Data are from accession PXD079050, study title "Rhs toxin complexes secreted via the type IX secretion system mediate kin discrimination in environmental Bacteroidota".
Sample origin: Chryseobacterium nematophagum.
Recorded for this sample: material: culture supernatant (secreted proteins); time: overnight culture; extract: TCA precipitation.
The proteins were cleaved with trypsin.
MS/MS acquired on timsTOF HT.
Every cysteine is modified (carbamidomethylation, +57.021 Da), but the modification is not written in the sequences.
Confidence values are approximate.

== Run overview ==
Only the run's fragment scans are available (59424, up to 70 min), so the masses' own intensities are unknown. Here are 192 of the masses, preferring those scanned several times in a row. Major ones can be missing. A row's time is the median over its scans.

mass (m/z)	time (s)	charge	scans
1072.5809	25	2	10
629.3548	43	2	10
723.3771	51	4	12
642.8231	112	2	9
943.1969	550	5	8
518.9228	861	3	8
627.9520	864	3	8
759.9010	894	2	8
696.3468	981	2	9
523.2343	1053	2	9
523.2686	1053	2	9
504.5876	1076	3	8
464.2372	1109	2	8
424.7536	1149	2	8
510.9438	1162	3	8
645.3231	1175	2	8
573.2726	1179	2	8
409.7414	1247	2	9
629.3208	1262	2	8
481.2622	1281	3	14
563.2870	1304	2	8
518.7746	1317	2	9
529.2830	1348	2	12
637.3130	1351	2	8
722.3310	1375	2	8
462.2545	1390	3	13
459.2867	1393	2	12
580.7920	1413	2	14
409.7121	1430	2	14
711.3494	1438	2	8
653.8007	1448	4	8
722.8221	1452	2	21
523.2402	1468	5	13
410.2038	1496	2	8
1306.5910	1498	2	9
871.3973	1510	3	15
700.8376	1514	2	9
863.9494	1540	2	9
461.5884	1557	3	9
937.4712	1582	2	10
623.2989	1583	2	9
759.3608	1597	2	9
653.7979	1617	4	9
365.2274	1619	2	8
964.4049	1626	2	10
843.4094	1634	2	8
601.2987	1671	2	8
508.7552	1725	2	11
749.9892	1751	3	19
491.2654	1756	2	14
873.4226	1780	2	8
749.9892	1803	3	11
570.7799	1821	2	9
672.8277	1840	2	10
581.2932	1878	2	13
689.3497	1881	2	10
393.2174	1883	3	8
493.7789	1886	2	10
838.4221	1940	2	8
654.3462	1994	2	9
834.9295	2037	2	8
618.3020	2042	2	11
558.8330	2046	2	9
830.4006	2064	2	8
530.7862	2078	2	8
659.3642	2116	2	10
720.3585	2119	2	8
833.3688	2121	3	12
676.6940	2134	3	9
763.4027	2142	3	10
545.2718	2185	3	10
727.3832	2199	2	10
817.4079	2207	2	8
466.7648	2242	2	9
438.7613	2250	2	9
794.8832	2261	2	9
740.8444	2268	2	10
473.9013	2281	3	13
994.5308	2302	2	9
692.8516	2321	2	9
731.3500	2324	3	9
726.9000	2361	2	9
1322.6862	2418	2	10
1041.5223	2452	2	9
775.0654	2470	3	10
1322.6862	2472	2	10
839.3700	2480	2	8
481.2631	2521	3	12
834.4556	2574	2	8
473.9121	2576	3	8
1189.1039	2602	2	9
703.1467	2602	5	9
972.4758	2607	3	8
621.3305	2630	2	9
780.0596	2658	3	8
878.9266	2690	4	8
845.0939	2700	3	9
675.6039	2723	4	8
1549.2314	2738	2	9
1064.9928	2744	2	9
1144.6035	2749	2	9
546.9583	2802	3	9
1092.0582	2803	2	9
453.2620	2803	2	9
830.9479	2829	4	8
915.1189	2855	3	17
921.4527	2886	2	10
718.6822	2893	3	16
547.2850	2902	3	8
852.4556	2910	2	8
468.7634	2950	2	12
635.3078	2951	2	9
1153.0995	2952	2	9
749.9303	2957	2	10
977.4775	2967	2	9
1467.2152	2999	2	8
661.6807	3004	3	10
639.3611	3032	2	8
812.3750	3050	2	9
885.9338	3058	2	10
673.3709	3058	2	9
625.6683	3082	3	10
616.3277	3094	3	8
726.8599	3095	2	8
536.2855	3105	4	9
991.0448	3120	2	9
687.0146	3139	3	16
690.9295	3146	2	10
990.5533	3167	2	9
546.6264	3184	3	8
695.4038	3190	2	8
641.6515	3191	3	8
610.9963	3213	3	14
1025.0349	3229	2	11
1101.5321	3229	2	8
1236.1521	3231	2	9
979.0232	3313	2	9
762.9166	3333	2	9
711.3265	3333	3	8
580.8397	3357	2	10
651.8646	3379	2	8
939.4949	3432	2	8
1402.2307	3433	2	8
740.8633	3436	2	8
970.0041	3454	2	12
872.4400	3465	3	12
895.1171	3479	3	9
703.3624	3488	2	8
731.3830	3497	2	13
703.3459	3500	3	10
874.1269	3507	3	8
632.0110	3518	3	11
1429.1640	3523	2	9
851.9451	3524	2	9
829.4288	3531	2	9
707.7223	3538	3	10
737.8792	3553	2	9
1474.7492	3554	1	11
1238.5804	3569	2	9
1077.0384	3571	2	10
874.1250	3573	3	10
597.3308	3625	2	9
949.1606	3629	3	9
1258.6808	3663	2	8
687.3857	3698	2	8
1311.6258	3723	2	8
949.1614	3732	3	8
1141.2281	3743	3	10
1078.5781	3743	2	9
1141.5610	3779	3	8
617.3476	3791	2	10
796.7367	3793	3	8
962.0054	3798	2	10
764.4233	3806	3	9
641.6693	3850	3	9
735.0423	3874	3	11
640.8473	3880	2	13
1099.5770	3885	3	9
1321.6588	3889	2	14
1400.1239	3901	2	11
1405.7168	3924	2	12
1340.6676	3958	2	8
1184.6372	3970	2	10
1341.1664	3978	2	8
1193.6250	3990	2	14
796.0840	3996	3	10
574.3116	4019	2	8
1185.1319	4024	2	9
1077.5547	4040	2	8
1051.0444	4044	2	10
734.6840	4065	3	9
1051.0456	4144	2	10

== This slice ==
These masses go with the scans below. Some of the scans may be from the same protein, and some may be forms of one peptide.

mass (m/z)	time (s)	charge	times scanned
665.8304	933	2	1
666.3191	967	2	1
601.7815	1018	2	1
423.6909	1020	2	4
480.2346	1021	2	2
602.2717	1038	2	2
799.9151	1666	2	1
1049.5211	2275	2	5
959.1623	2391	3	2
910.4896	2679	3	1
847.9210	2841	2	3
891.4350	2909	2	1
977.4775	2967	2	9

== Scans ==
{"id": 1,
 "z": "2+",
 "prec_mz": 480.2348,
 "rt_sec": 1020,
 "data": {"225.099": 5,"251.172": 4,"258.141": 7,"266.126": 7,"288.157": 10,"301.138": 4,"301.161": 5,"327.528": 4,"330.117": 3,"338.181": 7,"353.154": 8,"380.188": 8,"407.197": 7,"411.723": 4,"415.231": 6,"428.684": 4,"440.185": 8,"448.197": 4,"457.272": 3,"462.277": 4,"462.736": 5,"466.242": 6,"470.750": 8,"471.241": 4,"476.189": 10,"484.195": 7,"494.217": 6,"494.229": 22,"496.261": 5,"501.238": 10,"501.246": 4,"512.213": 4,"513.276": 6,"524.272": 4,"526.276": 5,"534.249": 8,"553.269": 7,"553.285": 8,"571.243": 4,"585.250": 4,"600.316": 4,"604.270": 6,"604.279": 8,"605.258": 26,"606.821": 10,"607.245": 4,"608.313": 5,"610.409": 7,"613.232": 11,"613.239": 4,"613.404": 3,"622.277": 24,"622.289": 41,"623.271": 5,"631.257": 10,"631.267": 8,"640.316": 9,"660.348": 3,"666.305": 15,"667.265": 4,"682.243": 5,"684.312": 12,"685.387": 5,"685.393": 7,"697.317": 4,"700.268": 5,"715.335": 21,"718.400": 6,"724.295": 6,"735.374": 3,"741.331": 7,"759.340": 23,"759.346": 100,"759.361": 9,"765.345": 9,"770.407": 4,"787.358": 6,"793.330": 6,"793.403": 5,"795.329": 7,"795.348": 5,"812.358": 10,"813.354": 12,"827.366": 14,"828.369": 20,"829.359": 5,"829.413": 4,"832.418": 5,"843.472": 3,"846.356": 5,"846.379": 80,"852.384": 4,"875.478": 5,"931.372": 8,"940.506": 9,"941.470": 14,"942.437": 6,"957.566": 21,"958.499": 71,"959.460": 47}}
Candidate: LSHQSMEK (confidence 99%)
Source protein: 1-phosphatidylinositol phosphodiesterase (D1632_04085, A0A3M7LGE2)
Fragment ions: [(258.141, "y2-H2O+"), (338.181, "b3+"), (407.197, "y3+"), (466.242, "b4+"), (484.195, "internal HQSM"), (494.229, "y4+"), (553.269, "b5+"), (604.279, "y5-H2O+"), (605.258, "y5-NH3+"), (622.289, "y5+"), (666.305, "b6-H2O+"), (684.312, "b6+"), (741.331, "y6-H2O+"), (759.346, "y6+"), (795.348, "b7-H2O+"), (813.354, "b7+"), (828.369, "y7-H2O+"), (829.359, "y7-NH3+"), (846.379, "y7+"), (959.460, "precursor+")]

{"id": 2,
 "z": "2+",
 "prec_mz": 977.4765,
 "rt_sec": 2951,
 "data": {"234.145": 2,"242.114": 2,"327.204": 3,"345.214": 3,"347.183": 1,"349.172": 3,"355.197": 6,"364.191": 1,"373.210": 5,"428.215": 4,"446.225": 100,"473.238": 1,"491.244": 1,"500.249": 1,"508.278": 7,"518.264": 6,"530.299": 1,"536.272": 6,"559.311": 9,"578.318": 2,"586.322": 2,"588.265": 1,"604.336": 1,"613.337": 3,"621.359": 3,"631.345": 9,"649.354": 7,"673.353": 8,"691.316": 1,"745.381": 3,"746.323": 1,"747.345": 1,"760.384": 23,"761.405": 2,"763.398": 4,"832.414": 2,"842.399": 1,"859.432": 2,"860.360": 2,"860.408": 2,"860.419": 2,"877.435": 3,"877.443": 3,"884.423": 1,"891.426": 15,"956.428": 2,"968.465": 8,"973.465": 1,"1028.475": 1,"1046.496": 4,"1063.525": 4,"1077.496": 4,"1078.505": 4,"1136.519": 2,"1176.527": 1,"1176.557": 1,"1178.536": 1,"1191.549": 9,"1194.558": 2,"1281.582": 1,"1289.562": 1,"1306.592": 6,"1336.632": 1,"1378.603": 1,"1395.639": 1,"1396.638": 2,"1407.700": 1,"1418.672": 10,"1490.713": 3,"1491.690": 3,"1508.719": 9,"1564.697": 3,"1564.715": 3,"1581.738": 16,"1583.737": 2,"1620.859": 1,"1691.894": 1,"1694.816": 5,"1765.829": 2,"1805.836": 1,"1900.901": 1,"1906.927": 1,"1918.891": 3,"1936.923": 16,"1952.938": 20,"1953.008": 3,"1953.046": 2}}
Candidate: ATSIYLNNWMSNIPDSK (confidence 99%)
Source protein: 1-phosphatidylinositol phosphodiesterase (D1632_04085, A0A3M7LGE2)
Fragment ions: [(234.145, "y2+"), (242.114, "b3-H2O+"), (345.214, "a4+"), (349.172, "y3+"), (355.197, "b4-H2O+"), (373.210, "b4+"), (428.215, "y4-H2O+"), (446.225, "y4+"), (508.278, "a5+"), (518.264, "b5-H2O+"), (536.272, "b5+"), (559.311, "y5+"), (621.359, "a6+"), (631.345, "b6-H2O+"), (649.354, "b6+"), (673.353, "y6+"), (745.381, "b7-H2O+"), (760.384, "y7+"), (763.398, "b7+"), (859.432, "b8-H2O+"), (860.419, "b8-NH3+"), (877.443, "b8+"), (891.426, "y8+"), (968.465, "precursor-H2O++"), (1046.496, "b9-NH3+"), (1063.525, "b9+"), (1077.496, "y9+"), (1078.505, "y9+ isotope"), (1176.557, "b10-H2O+"), (1191.549, "y10+"), (1194.558, "b10+"), (1281.582, "b11+"), (1378.603, "b12-NH3+"), (1395.639, "b12+"), (1396.638, "b12+ isotope"), (1418.672, "y12+"), (1490.713, "b13-H2O+"), (1491.690, "b13-NH3+"), (1508.719, "b13+"), (1564.715, "y13-NH3+"), (1581.738, "y13+"), (1694.816, "y14+")]

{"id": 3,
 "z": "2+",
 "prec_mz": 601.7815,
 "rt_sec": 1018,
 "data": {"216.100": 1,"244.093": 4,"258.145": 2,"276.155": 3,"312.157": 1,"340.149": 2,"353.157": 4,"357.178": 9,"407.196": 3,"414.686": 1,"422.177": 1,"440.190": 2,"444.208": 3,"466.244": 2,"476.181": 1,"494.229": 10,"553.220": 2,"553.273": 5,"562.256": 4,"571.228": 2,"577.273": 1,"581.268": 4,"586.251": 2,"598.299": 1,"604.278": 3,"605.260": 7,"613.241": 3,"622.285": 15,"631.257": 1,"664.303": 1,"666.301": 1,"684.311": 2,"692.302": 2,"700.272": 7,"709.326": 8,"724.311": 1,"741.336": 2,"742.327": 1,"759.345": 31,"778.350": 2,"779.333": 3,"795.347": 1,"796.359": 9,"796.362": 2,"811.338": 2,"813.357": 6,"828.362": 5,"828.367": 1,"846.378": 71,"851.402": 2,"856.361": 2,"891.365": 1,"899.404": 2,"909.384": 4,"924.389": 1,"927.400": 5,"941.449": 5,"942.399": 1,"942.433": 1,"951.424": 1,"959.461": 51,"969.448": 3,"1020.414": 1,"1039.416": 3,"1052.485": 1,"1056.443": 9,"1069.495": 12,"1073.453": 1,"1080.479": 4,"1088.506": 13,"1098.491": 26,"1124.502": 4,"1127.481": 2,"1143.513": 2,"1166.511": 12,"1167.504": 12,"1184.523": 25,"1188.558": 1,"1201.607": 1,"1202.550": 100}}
Relative to scan 1, this peptide measures about 243.09 Da heavier. Recurring here: scan 1's y3+, y4+, y5+, y6+ and y7+. Moved by the same mass: that scan's b3+ to 581.268 (b5+ here), b4+ to 709.326 (b6+ here), b5+ to 796.359 (b7+ here), b6+ to 927.400 (b8+ here), b7+ to 1056.443 (b9+ here).
Candidate: NELSHQSMEK (confidence 99%)
Source protein: 1-phosphatidylinositol phosphodiesterase (D1632_04085, A0A3M7LGE2)
Fragment ions: [(216.100, "a2+"), (244.093, "b2+"), (258.145, "y2-H2O+"), (276.155, "y2+"), (340.149, "b3-NH3+"), (353.157, "internal SHQ"), (357.178, "b3+"), (407.196, "y3+"), (414.686, "y7-H2O++"), (440.190, "internal SHQS"), (444.208, "b4+"), (466.244, "internal LSHQ"), (476.181, "internal QSME"), (494.229, "y4+"), (553.273, "a5+"), (581.268, "b5+"), (604.278, "y5-H2O+"), (605.260, "y5-NH3+"), (622.285, "y5+"), (692.302, "b6-NH3+"), (709.326, "b6+"), (741.336, "y6-H2O+"), (759.345, "y6+"), (778.350, "b7-H2O+"), (779.333, "b7-NH3+"), (796.359, "b7+"), (828.367, "y7-H2O+"), (846.378, "y7+"), (899.404, "a8+"), (909.384, "b8-H2O+"), (927.400, "b8+"), (941.449, "y8-H2O+"), (942.433, "y8-NH3+"), (959.461, "y8+"), (1039.416, "b9-NH3+"), (1056.443, "b9+"), (1088.506, "y9+"), (1202.550, "precursor+")]

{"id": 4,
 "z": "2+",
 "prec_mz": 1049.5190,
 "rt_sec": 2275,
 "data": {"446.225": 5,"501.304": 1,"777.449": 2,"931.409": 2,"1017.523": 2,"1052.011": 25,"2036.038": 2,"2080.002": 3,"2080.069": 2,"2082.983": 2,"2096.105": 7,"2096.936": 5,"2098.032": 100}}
Candidate: KATSIYLNNWM(+15.99)SNIPDSK (confidence 60%)
Source protein: 1-phosphatidylinositol phosphodiesterase (D1632_04085, A0A3M7LGE2), if the peptide is right
Fragment ions: [(446.225, "y4+"), (501.304, "b5+"), (777.449, "b7+"), (1017.523, "precursor-CH4SO++"), (2098.032, "precursor+")]

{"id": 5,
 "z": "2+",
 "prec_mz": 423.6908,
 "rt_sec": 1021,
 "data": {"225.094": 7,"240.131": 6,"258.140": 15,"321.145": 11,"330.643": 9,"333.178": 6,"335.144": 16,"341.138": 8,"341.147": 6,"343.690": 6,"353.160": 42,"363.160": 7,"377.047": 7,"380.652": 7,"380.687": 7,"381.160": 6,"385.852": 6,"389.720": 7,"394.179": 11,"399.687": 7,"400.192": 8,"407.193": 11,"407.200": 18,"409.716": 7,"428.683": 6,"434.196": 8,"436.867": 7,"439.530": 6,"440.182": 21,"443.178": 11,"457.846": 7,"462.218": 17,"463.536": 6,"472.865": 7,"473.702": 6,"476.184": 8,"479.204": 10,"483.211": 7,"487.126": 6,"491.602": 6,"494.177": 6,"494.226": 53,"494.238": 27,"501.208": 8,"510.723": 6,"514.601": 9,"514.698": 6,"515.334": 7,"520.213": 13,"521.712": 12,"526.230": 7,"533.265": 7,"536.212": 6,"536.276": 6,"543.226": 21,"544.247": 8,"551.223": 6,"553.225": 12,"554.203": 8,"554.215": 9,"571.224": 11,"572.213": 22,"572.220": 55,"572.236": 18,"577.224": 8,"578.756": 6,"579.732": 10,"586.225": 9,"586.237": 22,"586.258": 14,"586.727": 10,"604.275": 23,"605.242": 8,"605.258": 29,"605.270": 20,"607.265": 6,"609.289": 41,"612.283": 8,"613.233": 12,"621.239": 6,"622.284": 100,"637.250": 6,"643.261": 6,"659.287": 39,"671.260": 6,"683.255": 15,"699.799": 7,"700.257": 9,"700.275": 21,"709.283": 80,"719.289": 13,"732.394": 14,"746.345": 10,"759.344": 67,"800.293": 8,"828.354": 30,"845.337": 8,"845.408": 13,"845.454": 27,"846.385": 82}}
Relative to scan 1, this peptide measures about 113.09 Da lighter. Recurring here: that scan's y3+, y4+, y5+ and y6+. Shifted by that mass: that scan's b4+ to 353.160 (b3+ here), b5+ to 440.182 (b4+ here), b6+ to 571.224 (b5+ here), b7+ to 700.275 (b6+ here).
Candidate: SHQSMEK (confidence 99%)
Source protein: 1-phosphatidylinositol phosphodiesterase (D1632_04085, A0A3M7LGE2)
Fragment ions: [(258.140, "y2-H2O+"), (335.144, "b3-H2O+"), (353.160, "b3+"), (407.193, "y3+"), (440.182, "b4+"), (494.226, "y4+"), (553.225, "b5-H2O+"), (554.203, "b5-NH3+"), (571.224, "b5+"), (604.275, "y5-H2O+"), (605.258, "y5-NH3+"), (622.284, "y5+"), (683.255, "b6-NH3+"), (700.275, "b6+"), (759.344, "y6+")]

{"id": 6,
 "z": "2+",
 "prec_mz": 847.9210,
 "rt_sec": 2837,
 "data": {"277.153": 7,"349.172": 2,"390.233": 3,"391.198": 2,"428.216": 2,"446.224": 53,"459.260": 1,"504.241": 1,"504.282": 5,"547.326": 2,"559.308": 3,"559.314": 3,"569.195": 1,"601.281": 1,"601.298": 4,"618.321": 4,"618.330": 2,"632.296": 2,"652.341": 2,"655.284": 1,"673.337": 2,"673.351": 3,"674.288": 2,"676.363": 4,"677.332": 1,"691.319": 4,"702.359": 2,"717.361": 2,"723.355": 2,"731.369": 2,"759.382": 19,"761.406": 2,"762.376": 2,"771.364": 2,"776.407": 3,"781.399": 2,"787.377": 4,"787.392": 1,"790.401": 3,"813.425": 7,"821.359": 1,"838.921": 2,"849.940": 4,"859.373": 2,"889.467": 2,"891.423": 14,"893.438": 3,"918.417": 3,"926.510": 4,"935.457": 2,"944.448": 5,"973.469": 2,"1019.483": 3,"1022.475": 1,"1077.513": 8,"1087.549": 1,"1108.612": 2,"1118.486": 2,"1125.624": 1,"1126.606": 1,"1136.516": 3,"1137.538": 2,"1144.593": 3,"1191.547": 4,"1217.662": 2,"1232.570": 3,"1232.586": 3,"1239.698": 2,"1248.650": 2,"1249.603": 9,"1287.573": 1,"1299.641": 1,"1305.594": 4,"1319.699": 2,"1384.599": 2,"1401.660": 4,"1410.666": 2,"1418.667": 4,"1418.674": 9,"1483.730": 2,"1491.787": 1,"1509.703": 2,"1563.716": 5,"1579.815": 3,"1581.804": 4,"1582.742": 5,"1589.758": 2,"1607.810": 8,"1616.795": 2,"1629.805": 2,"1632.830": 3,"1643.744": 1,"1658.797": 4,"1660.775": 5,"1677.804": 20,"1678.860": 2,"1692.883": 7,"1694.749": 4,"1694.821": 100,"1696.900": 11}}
Against scan 2, this peptide measures about 259.11 Da lighter. The peaks in common include that scan's y3+, y4+, y5+, y6+, y8+, y10+ and y12+. Moved by the same mass: scan 2's b5+ to 277.153 (b2+ here), b7+ to 504.282 (b4+ here), b8+ to 618.321 (b5+ here), b11+ to 1022.475 (b8+ here), b12+ to 1136.516 (b9+ here).
Candidate: IYLNNWMSNIPDSK (confidence 99%)
Source protein: 1-phosphatidylinositol phosphodiesterase (D1632_04085, A0A3M7LGE2)
Fragment ions: [(277.153, "b2+"), (349.172, "y3+"), (391.198, "internal YLN"), (428.216, "y4-H2O+"), (446.224, "y4+"), (504.282, "b4+"), (559.308, "y5+"), (601.298, "b5-NH3+"), (618.321, "b5+"), (673.351, "y6+"), (787.377, "b6-NH3+"), (891.423, "y8+"), (918.417, "b7-NH3+"), (1022.475, "b8+"), (1136.516, "b9+"), (1191.547, "y10+"), (1232.570, "b10-NH3+"), (1249.603, "b10+"), (1287.573, "y11-H2O+"), (1305.594, "y11+"), (1418.674, "y12+"), (1563.716, "y13-H2O+"), (1694.821, "precursor+")]

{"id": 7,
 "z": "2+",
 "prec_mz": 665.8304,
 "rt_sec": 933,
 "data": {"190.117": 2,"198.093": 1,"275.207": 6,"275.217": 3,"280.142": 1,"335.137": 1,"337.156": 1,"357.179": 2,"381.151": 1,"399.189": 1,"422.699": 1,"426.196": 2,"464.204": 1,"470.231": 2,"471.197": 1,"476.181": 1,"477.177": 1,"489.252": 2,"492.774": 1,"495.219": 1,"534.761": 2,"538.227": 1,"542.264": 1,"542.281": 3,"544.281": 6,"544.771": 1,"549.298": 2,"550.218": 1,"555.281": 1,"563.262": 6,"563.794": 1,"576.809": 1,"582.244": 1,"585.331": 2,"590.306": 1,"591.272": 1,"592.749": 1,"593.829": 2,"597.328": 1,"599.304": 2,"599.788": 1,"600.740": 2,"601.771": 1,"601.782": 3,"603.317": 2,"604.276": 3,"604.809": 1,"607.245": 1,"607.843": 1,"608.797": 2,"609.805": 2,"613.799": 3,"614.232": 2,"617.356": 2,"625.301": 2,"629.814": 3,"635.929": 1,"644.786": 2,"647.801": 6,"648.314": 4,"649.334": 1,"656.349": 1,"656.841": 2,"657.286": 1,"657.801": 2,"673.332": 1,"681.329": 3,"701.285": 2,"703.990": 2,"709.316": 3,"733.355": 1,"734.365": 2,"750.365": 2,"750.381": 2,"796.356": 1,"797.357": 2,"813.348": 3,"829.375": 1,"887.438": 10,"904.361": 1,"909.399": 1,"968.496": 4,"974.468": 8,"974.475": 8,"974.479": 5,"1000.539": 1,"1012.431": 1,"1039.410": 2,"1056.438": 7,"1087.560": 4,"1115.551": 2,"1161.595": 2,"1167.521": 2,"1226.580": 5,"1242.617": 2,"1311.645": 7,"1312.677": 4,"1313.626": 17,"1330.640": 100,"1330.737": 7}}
Against scan 3, the neutral mass is about 128.10 Da heavier. Recurring here: that scan's b3+, b6+, b7+ and b9+. Shifted by that mass: scan 3's y5+ to 750.381 (y6+ here), y6+ to 887.438 (y7+ here), y7+ to 974.475 (y8+ here), y8+ to 1087.560 (y9+ here).
Candidate: NELSHQSMEKK (confidence 99%)
Source protein: 1-phosphatidylinositol phosphodiesterase (D1632_04085, A0A3M7LGE2)
Fragment ions: [(275.207, "y2+"), (357.179, "b3+"), (426.196, "b4-H2O+"), (464.204, "b8++"), (544.281, "y9++"), (563.262, "b5-H2O+"), (599.788, "y10-H2O++"), (608.797, "y10++"), (681.329, "a6+"), (709.316, "b6+"), (733.355, "y6-NH3+"), (750.381, "y6+"), (796.356, "b7+"), (887.438, "y7+"), (909.399, "b8-H2O+"), (974.475, "y8+"), (1039.410, "b9-NH3+"), (1056.438, "b9+"), (1087.560, "y9+"), (1167.521, "b10-NH3+"), (1330.640, "precursor+")]

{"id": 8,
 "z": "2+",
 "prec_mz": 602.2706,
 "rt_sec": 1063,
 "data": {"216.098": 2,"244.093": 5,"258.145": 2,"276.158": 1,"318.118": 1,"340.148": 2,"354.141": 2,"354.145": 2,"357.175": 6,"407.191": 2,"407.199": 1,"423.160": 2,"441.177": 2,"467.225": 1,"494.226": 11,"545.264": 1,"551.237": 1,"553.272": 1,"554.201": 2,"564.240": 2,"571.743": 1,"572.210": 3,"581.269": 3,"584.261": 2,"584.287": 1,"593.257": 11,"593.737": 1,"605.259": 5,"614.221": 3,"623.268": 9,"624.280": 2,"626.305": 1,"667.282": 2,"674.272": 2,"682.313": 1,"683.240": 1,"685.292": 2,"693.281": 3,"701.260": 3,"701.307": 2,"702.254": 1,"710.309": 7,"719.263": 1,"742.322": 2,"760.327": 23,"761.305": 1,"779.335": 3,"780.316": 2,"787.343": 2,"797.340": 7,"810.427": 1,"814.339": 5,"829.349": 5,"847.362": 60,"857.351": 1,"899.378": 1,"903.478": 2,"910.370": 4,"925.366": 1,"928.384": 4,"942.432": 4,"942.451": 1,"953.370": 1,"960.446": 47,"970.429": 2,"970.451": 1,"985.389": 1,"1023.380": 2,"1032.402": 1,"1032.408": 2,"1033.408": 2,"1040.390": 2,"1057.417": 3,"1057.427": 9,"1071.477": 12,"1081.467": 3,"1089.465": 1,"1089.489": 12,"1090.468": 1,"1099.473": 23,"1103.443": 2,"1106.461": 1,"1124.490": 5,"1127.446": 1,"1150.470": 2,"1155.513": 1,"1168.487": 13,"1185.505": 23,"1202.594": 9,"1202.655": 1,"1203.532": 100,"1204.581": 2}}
Against scan 3, the neutral mass is about 0.98 Da heavier. The peaks in common include that scan's b2+, b3+, b5+, y2+, y3+ and y4+. Moved by the same mass: that scan's b6+ to 710.309, b7+ to 797.340, b8+ to 928.384, b9+ to 1057.427, y5+ to 623.268.
Candidate: NELSHQ(+0.98)SMEK (confidence 99%)
Source protein: 1-phosphatidylinositol phosphodiesterase (D1632_04085, A0A3M7LGE2)
Fragment ions: [(216.098, "a2+"), (244.093, "b2+"), (258.145, "y2-H2O+"), (276.158, "y2+"), (340.148, "b3-NH3+"), (354.141, "internal SHQ(+0.98)"), (357.175, "b3+"), (407.199, "y3+"), (467.225, "internal ELSH"), (494.226, "y4+"), (553.272, "a5+"), (564.240, "b5-NH3+"), (581.269, "b5+"), (593.257, "precursor-H2O++"), (605.259, "y5-H2O+"), (623.268, "y5+"), (682.313, "a6+"), (693.281, "b6-NH3+"), (710.309, "b6+"), (742.322, "y6-H2O+"), (760.327, "y6+"), (779.335, "b7-H2O+"), (780.316, "b7-NH3+"), (797.340, "b7+"), (829.349, "y7-H2O+"), (847.362, "y7+"), (910.370, "b8-H2O+"), (928.384, "b8+"), (942.432, "y8-H2O+"), (960.446, "y8+"), (1040.390, "b9-NH3+"), (1057.427, "b9+"), (1071.477, "y9-H2O+"), (1089.489, "y9+"), (1203.532, "precursor+")]

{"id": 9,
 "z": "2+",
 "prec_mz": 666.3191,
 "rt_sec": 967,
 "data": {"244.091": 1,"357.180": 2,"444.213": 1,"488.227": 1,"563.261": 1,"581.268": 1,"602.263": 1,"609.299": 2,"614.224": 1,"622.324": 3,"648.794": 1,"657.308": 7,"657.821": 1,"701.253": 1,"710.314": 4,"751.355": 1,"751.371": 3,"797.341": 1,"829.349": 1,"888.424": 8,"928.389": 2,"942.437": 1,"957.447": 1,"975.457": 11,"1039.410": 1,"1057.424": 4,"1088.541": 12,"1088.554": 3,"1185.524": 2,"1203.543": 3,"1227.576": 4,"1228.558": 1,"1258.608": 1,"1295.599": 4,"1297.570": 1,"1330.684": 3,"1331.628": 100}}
Compared with scan 7, the neutral mass is about 0.98 Da heavier. Shared peaks include scan 7's b3+. Moved by the same mass: scan 7's b7+ to 797.341, b9+ to 1057.424, y6+ to 751.371, y7+ to 888.424, y8+ to 975.457.
Candidate: NELSHQ(+0.98)SMEKK (confidence 99%)
Source protein: 1-phosphatidylinositol phosphodiesterase (D1632_04085, A0A3M7LGE2)
Fragment ions: [(244.091, "b2+"), (357.180, "b3+"), (444.213, "b4+"), (488.227, "y8++"), (563.261, "b5-H2O+"), (581.268, "b5+"), (609.299, "y10++"), (622.324, "y5+"), (657.308, "precursor-H2O++"), (710.314, "b6+"), (751.371, "y6+"), (797.341, "b7+"), (888.424, "y7+"), (928.389, "b8+"), (957.447, "y8-H2O+"), (975.457, "y8+"), (1039.410, "b9-H2O+"), (1057.424, "b9+"), (1088.541, "y9+"), (1185.524, "b10+"), (1331.628, "precursor+")]

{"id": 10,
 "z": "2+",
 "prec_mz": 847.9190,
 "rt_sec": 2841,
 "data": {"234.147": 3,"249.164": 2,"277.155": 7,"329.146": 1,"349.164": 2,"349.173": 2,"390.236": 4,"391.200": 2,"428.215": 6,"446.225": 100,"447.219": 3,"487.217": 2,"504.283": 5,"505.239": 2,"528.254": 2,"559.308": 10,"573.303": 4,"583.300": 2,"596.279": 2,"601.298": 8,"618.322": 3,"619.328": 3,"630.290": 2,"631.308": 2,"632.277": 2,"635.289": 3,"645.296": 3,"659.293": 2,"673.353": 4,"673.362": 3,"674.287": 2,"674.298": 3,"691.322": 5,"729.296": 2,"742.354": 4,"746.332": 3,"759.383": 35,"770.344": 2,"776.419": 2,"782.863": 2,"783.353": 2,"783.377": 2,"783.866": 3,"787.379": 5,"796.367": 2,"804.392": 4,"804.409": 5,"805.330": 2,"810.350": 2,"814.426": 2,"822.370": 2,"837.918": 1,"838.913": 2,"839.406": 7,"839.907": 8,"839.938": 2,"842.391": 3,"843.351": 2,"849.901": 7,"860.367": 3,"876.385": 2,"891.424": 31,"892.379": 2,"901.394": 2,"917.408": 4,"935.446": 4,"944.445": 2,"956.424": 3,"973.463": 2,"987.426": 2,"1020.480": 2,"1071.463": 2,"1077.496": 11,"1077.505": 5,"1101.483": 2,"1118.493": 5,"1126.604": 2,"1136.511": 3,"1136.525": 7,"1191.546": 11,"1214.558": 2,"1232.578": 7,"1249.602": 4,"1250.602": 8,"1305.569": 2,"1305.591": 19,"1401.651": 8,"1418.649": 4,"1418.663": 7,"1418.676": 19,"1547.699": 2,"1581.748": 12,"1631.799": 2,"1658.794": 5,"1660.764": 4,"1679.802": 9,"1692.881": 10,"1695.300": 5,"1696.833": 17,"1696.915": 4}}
The same precursor as scan 6 and at about the same time. Recurring here: scan 6's y3+, y4+, y5+, y6+, y8+, y10+, y11+ and y12+.
Candidate: IYLNNWMSNIPDSK (confidence 99%)
Source protein: 1-phosphatidylinositol phosphodiesterase (D1632_04085, A0A3M7LGE2)
Fragment ions: [(234.147, "y2+"), (249.164, "a2+"), (277.155, "b2+"), (349.173, "y3+"), (390.236, "b3+"), (391.200, "internal YLN"), (428.215, "y4-H2O+"), (446.225, "y4+"), (504.283, "b4+"), (505.239, "internal YLNN"), (528.254, "internal LNNW"), (559.308, "y5+"), (596.279, "y10++"), (601.298, "b5-NH3+"), (618.322, "b5+"), (673.353, "y6+"), (782.863, "y13-NH3++"), (787.379, "b6-NH3+"), (804.409, "b6+"), (838.913, "precursor-H2O++"), (839.406, "precursor-NH3++"), (839.907, "precursor-NH3++ isotope"), (891.424, "y8+"), (935.446, "b7+"), (1077.505, "y9+"), (1136.525, "b9+"), (1191.546, "y10+"), (1232.578, "b10-NH3+"), (1249.602, "b10+"), (1305.591, "y11+"), (1401.651, "y12-NH3+"), (1418.676, "y12+"), (1581.748, "y13+")]

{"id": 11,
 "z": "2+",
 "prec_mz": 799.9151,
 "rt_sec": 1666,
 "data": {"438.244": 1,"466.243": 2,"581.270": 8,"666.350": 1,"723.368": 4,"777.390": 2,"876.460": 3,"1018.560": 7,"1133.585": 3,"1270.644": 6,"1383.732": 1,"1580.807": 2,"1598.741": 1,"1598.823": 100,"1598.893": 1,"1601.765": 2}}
Candidate: SGALHDPVVGPSYTAK (confidence 90%)
Source protein: 1-phosphatidylinositol phosphodiesterase (D1632_04085, A0A3M7LGE2)
Fragment ions: [(438.244, "a5+"), (466.243, "b5+"), (581.270, "b6+"), (666.350, "y6+"), (723.368, "y7+"), (777.390, "b8+"), (876.460, "b9+"), (1018.560, "y10+"), (1133.585, "y11+"), (1270.644, "y12+"), (1383.732, "y13+"), (1598.823, "precursor+")]

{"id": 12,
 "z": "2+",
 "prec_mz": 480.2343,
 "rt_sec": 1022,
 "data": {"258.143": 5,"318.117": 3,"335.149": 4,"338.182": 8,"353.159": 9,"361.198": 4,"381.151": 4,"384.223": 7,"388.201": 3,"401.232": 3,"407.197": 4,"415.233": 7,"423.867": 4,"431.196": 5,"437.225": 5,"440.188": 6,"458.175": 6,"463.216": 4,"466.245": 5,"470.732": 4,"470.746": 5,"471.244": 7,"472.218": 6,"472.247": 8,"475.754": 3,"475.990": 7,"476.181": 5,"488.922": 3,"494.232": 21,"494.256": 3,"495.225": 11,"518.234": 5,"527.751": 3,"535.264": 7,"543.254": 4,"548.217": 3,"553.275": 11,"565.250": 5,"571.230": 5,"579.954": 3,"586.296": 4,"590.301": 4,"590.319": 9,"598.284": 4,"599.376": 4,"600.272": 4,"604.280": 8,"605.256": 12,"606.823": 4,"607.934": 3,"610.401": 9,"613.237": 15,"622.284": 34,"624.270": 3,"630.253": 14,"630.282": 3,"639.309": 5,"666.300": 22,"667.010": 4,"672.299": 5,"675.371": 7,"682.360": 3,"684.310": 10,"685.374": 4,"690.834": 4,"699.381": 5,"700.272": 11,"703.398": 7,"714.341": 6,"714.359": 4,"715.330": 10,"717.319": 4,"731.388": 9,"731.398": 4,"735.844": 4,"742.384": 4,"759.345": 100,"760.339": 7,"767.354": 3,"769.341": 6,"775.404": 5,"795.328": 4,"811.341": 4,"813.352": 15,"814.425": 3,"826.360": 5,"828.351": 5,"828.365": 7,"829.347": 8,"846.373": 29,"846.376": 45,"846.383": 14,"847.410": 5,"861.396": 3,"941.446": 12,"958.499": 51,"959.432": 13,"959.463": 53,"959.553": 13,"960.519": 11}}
Same precursor as scan 1 and at about the same time. Recurring here: that scan's b5+, b6+, b7+, y3+, y4+, y5+, y6+ and y7+.
Candidate: LSHQSMEK (confidence 99%)
Source protein: 1-phosphatidylinositol phosphodiesterase (D1632_04085, A0A3M7LGE2)
Fragment ions: [(258.143, "y2-H2O+"), (338.182, "b3+"), (353.159, "internal SHQ"), (407.197, "y3+"), (440.188, "internal SHQS"), (466.245, "b4+"), (476.181, "internal QSME"), (494.232, "y4+"), (535.264, "b5-H2O+"), (553.275, "b5+"), (604.280, "y5-H2O+"), (605.256, "y5-NH3+"), (622.284, "y5+"), (666.300, "b6-H2O+"), (684.310, "b6+"), (759.345, "y6+"), (813.352, "b7+"), (828.365, "y7-H2O+"), (829.347, "y7-NH3+"), (846.376, "y7+"), (959.463, "precursor+")]

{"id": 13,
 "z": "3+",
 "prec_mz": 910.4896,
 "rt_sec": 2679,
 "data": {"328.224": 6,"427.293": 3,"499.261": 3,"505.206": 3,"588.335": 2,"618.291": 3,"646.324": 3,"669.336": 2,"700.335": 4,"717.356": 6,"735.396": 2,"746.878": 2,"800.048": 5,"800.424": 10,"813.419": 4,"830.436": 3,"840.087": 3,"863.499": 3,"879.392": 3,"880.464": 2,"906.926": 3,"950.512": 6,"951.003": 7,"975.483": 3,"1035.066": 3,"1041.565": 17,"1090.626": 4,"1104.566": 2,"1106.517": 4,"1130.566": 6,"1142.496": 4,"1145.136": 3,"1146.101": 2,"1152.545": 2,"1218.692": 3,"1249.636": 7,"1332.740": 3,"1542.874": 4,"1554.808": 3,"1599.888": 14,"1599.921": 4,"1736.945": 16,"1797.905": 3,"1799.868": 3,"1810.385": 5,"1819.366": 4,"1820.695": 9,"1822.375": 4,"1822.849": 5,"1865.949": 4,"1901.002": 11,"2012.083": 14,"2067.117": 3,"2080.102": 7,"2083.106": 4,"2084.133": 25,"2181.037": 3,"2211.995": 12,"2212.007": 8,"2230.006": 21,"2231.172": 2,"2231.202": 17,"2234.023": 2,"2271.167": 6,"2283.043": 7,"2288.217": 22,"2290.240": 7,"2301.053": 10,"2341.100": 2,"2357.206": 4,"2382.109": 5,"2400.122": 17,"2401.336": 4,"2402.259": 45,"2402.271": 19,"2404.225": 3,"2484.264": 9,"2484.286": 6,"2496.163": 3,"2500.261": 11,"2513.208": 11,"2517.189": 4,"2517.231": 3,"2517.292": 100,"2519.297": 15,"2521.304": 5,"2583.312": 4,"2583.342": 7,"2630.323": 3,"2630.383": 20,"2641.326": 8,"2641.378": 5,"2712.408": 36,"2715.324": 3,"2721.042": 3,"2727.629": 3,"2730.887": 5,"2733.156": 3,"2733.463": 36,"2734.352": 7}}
Candidate: VIDNGFAIYHGPINQNLKFENVVK (confidence 99%)
Source protein: 1-phosphatidylinositol phosphodiesterase (D1632_04085, A0A3M7LGE2)
Fragment ions: [(328.224, "y3-NH3+"), (499.261, "b5+"), (588.335, "y5+"), (646.324, "b6+"), (700.335, "b7-NH3+"), (717.356, "b7+"), (735.396, "y6+"), (813.419, "b8-NH3+"), (830.436, "b8+"), (863.499, "y7+"), (950.512, "y16++"), (975.483, "b9-H2O+"), (1090.626, "y9+"), (1130.566, "b10+"), (1218.692, "y10+"), (1332.740, "y11+"), (1542.874, "y13+"), (1599.888, "y14+"), (1736.945, "y15+"), (2067.117, "y18-NH3+"), (2084.133, "y18+"), (2231.202, "y19+"), (2271.167, "b20+"), (2288.217, "y20+"), (2402.259, "y21+"), (2484.264, "b22+"), (2500.261, "y22-NH3+"), (2517.292, "y22+"), (2583.342, "b23+"), (2630.383, "y23+")]
Probably co-isolated: TLIVAPYTTHCYSPFPTQCLMVK (3+, m/z 909.79): b4+ 427.293, y18+ 2230.006, y19+ 2301.053, y20+ 2400.122, y21+ 2513.208

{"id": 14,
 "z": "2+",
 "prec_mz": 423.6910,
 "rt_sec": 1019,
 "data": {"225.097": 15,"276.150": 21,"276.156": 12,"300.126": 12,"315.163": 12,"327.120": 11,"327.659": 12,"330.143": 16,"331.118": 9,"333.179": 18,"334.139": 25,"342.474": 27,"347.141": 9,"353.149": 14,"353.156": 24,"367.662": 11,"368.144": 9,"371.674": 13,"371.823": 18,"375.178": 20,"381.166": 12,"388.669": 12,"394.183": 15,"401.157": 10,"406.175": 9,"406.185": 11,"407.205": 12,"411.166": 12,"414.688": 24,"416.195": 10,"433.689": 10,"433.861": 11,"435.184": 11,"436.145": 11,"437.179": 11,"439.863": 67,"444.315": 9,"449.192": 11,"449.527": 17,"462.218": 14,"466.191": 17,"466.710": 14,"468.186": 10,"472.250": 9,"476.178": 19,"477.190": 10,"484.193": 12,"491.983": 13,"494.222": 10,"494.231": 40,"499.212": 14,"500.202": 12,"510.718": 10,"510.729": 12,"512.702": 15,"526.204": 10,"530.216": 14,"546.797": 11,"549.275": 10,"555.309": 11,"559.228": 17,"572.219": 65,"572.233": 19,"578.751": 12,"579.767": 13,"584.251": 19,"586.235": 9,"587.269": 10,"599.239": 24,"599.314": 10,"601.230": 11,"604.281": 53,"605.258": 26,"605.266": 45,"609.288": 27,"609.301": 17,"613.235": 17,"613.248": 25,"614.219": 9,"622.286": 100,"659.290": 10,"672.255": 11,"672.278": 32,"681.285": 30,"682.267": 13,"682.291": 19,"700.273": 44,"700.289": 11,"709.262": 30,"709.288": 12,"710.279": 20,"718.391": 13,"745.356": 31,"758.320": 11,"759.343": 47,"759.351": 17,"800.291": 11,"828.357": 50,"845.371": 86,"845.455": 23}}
Same precursor as scan 5 and at about the same time. Recurring here: scan 5's b3+, b6+, y4+, y5+ and y6+.
Candidate: SHQSMEK (confidence 95%)
Source protein: 1-phosphatidylinositol phosphodiesterase (D1632_04085, A0A3M7LGE2)
Fragment ions: [(225.097, "b2+"), (276.156, "y2+"), (347.141, "internal QSM"), (353.156, "b3+"), (414.688, "precursor-H2O++"), (476.178, "internal QSME"), (494.231, "y4+"), (604.281, "y5-H2O+"), (605.258, "y5-NH3+"), (622.286, "y5+"), (672.278, "a6+"), (682.267, "b6-H2O+"), (700.273, "b6+"), (759.343, "y6+")]

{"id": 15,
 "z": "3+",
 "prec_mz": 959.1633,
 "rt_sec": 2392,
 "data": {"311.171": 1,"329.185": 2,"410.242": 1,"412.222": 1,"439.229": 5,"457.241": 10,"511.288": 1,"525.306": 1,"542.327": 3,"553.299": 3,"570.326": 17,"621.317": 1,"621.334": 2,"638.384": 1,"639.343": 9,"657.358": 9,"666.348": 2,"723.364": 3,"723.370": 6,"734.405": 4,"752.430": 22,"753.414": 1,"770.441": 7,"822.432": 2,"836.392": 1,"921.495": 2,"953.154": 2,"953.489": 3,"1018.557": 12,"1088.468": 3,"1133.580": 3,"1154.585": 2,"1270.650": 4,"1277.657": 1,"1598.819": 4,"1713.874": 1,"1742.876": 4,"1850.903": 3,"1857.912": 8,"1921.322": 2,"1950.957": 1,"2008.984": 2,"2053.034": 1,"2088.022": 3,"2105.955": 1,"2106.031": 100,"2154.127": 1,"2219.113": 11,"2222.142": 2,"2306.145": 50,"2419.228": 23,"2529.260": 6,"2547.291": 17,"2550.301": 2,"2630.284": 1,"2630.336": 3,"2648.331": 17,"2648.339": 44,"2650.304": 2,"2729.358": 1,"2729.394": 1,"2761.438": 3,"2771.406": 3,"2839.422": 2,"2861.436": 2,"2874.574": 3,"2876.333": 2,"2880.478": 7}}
Relative to scan 11, this peptide measures about 1276.65 Da heavier. Shared peaks include scan 11's y6+, y7+, y10+, y11+ and y12+. Shifted by that mass: that scan's b5+ to 1742.876 (b17+ here), b6+ to 1857.912 (b18+ here).
Candidate: NITQISIPGTHDSGALHDPVVGPSYTAK (confidence 99%)
Source protein: 1-phosphatidylinositol phosphodiesterase (D1632_04085, A0A3M7LGE2)
Fragment ions: [(311.171, "b3-H2O+"), (329.185, "b3+"), (439.229, "b4-H2O+"), (457.241, "b4+"), (542.327, "a5+"), (553.299, "b5-NH3+"), (570.326, "b5+"), (639.343, "b6-H2O+"), (657.358, "b6+"), (666.348, "y6+"), (723.370, "y7+"), (752.430, "b7-H2O+"), (753.414, "b7-NH3+"), (770.441, "b7+"), (822.432, "y8+"), (953.154, "precursor-H2O+++"), (953.489, "precursor-NH3+++"), (1018.557, "y10+"), (1133.580, "y11+"), (1270.650, "y12+"), (1277.657, "b12+"), (1598.819, "y16+"), (1742.876, "b17+"), (1850.903, "y18+"), (1857.912, "b18+"), (2008.984, "y20+"), (2088.022, "y21-H2O+"), (2106.031, "y21+"), (2219.113, "y22+"), (2306.145, "y23+"), (2419.228, "y24+"), (2529.260, "y25-H2O+"), (2547.291, "y25+"), (2630.336, "y26-H2O+"), (2648.331, "y26+"), (2729.358, "b27+"), (2761.438, "y27+")]

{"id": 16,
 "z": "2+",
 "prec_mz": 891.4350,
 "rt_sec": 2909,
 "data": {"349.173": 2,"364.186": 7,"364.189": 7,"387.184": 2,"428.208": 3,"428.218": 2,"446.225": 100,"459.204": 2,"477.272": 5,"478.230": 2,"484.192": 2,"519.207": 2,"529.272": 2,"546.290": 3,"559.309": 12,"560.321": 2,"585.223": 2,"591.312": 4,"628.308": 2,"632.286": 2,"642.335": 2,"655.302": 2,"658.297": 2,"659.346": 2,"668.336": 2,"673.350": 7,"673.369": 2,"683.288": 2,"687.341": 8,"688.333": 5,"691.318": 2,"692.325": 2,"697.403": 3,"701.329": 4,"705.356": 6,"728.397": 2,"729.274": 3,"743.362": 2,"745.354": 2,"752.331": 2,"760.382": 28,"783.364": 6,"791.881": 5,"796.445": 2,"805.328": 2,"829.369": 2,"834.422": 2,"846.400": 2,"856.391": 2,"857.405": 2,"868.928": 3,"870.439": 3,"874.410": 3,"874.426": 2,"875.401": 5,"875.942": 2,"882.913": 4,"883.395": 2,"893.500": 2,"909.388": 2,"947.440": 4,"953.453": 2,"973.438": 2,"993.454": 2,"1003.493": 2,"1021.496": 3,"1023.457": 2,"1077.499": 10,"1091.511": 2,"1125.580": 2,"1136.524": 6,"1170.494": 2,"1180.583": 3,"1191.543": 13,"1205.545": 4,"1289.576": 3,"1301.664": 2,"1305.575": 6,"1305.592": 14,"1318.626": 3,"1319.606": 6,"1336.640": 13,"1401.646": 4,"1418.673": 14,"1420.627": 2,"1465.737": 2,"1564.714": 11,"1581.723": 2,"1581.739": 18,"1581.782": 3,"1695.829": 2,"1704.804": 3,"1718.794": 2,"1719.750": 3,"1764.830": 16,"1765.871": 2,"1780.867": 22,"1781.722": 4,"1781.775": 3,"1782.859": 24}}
Compared with scan 6, the neutral mass is about 87.03 Da heavier. The peaks in common include that scan's y3+, y4+, y5+, y6+, y10+, y11+ and y12+. Shifted by that mass: scan 6's b2+ to 364.186 (b3+ here), b4+ to 591.312 (b5+ here), b5+ to 705.356 (b6+ here), b10+ to 1336.640 (b11+ here).
Candidate: SIYLNNWMSNIPDSK (confidence 99%)
Source protein: 1-phosphatidylinositol phosphodiesterase (D1632_04085, A0A3M7LGE2)
Fragment ions: [(349.173, "y3+"), (364.186, "b3+"), (428.218, "y4-H2O+"), (446.225, "y4+"), (477.272, "b4+"), (559.309, "y5+"), (591.312, "b5+"), (673.350, "y6+"), (687.341, "b6-H2O+"), (688.333, "b6-NH3+"), (701.329, "y12-NH3++"), (705.356, "b6+"), (743.362, "y7-NH3+"), (760.382, "y7+"), (874.410, "b7-NH3+"), (882.913, "precursor-NH3++"), (1077.499, "y9+"), (1091.511, "b9-H2O+"), (1191.543, "y10+"), (1205.545, "b10-H2O+"), (1305.592, "y11+"), (1318.626, "b11-H2O+"), (1319.606, "b11-NH3+"), (1336.640, "b11+"), (1401.646, "y12-NH3+"), (1418.673, "y12+"), (1564.714, "y13-NH3+"), (1581.739, "y13+")]

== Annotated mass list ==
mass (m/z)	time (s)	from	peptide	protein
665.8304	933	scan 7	NELSHQSMEKK	1-phosphatidylinositol phosphodiesterase (A0A3M7LGE2)
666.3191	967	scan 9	NELSHQ(+0.98)SMEKK	1-phosphatidylinositol phosphodiesterase (A0A3M7LGE2)
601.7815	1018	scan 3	NELSHQSMEK	1-phosphatidylinositol phosphodiesterase (A0A3M7LGE2)
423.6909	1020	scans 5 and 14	SHQSMEK	1-phosphatidylinositol phosphodiesterase (A0A3M7LGE2)
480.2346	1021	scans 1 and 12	LSHQSMEK	1-phosphatidylinositol phosphodiesterase (A0A3M7LGE2)
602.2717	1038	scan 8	NELSHQ(+0.98)SMEK	1-phosphatidylinositol phosphodiesterase (A0A3M7LGE2)
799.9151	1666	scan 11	SGALHDPVVGPSYTAK	1-phosphatidylinositol phosphodiesterase (A0A3M7LGE2)
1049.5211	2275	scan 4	KATSIYLNNWM(+15.99)SNIPDSK (uncertain)	1-phosphatidylinositol phosphodiesterase (A0A3M7LGE2), if the peptide is right
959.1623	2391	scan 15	NITQISIPGTHDSGALHDPVVGPSYTAK	1-phosphatidylinositol phosphodiesterase (A0A3M7LGE2)
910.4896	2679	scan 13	VIDNGFAIYHGPINQNLKFENVVK	1-phosphatidylinositol phosphodiesterase (A0A3M7LGE2)
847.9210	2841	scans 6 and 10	IYLNNWMSNIPDSK	1-phosphatidylinositol phosphodiesterase (A0A3M7LGE2)
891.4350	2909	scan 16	SIYLNNWMSNIPDSK	1-phosphatidylinositol phosphodiesterase (A0A3M7LGE2)
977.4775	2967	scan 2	ATSIYLNNWMSNIPDSK	1-phosphatidylinositol phosphodiesterase (A0A3M7LGE2)

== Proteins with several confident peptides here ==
- Scans 1, 2, 3, 5, 6, 7, 8, 9, 10, 11, 12, 13, 14, 15 and 16: 10 peptides of 1-phosphatidylinositol phosphodiesterase (D1632_04085, A0A3M7LGE2). These scans cover residues 32-87 and 110-133 of its 331 residues. Scan 4 may belong here too.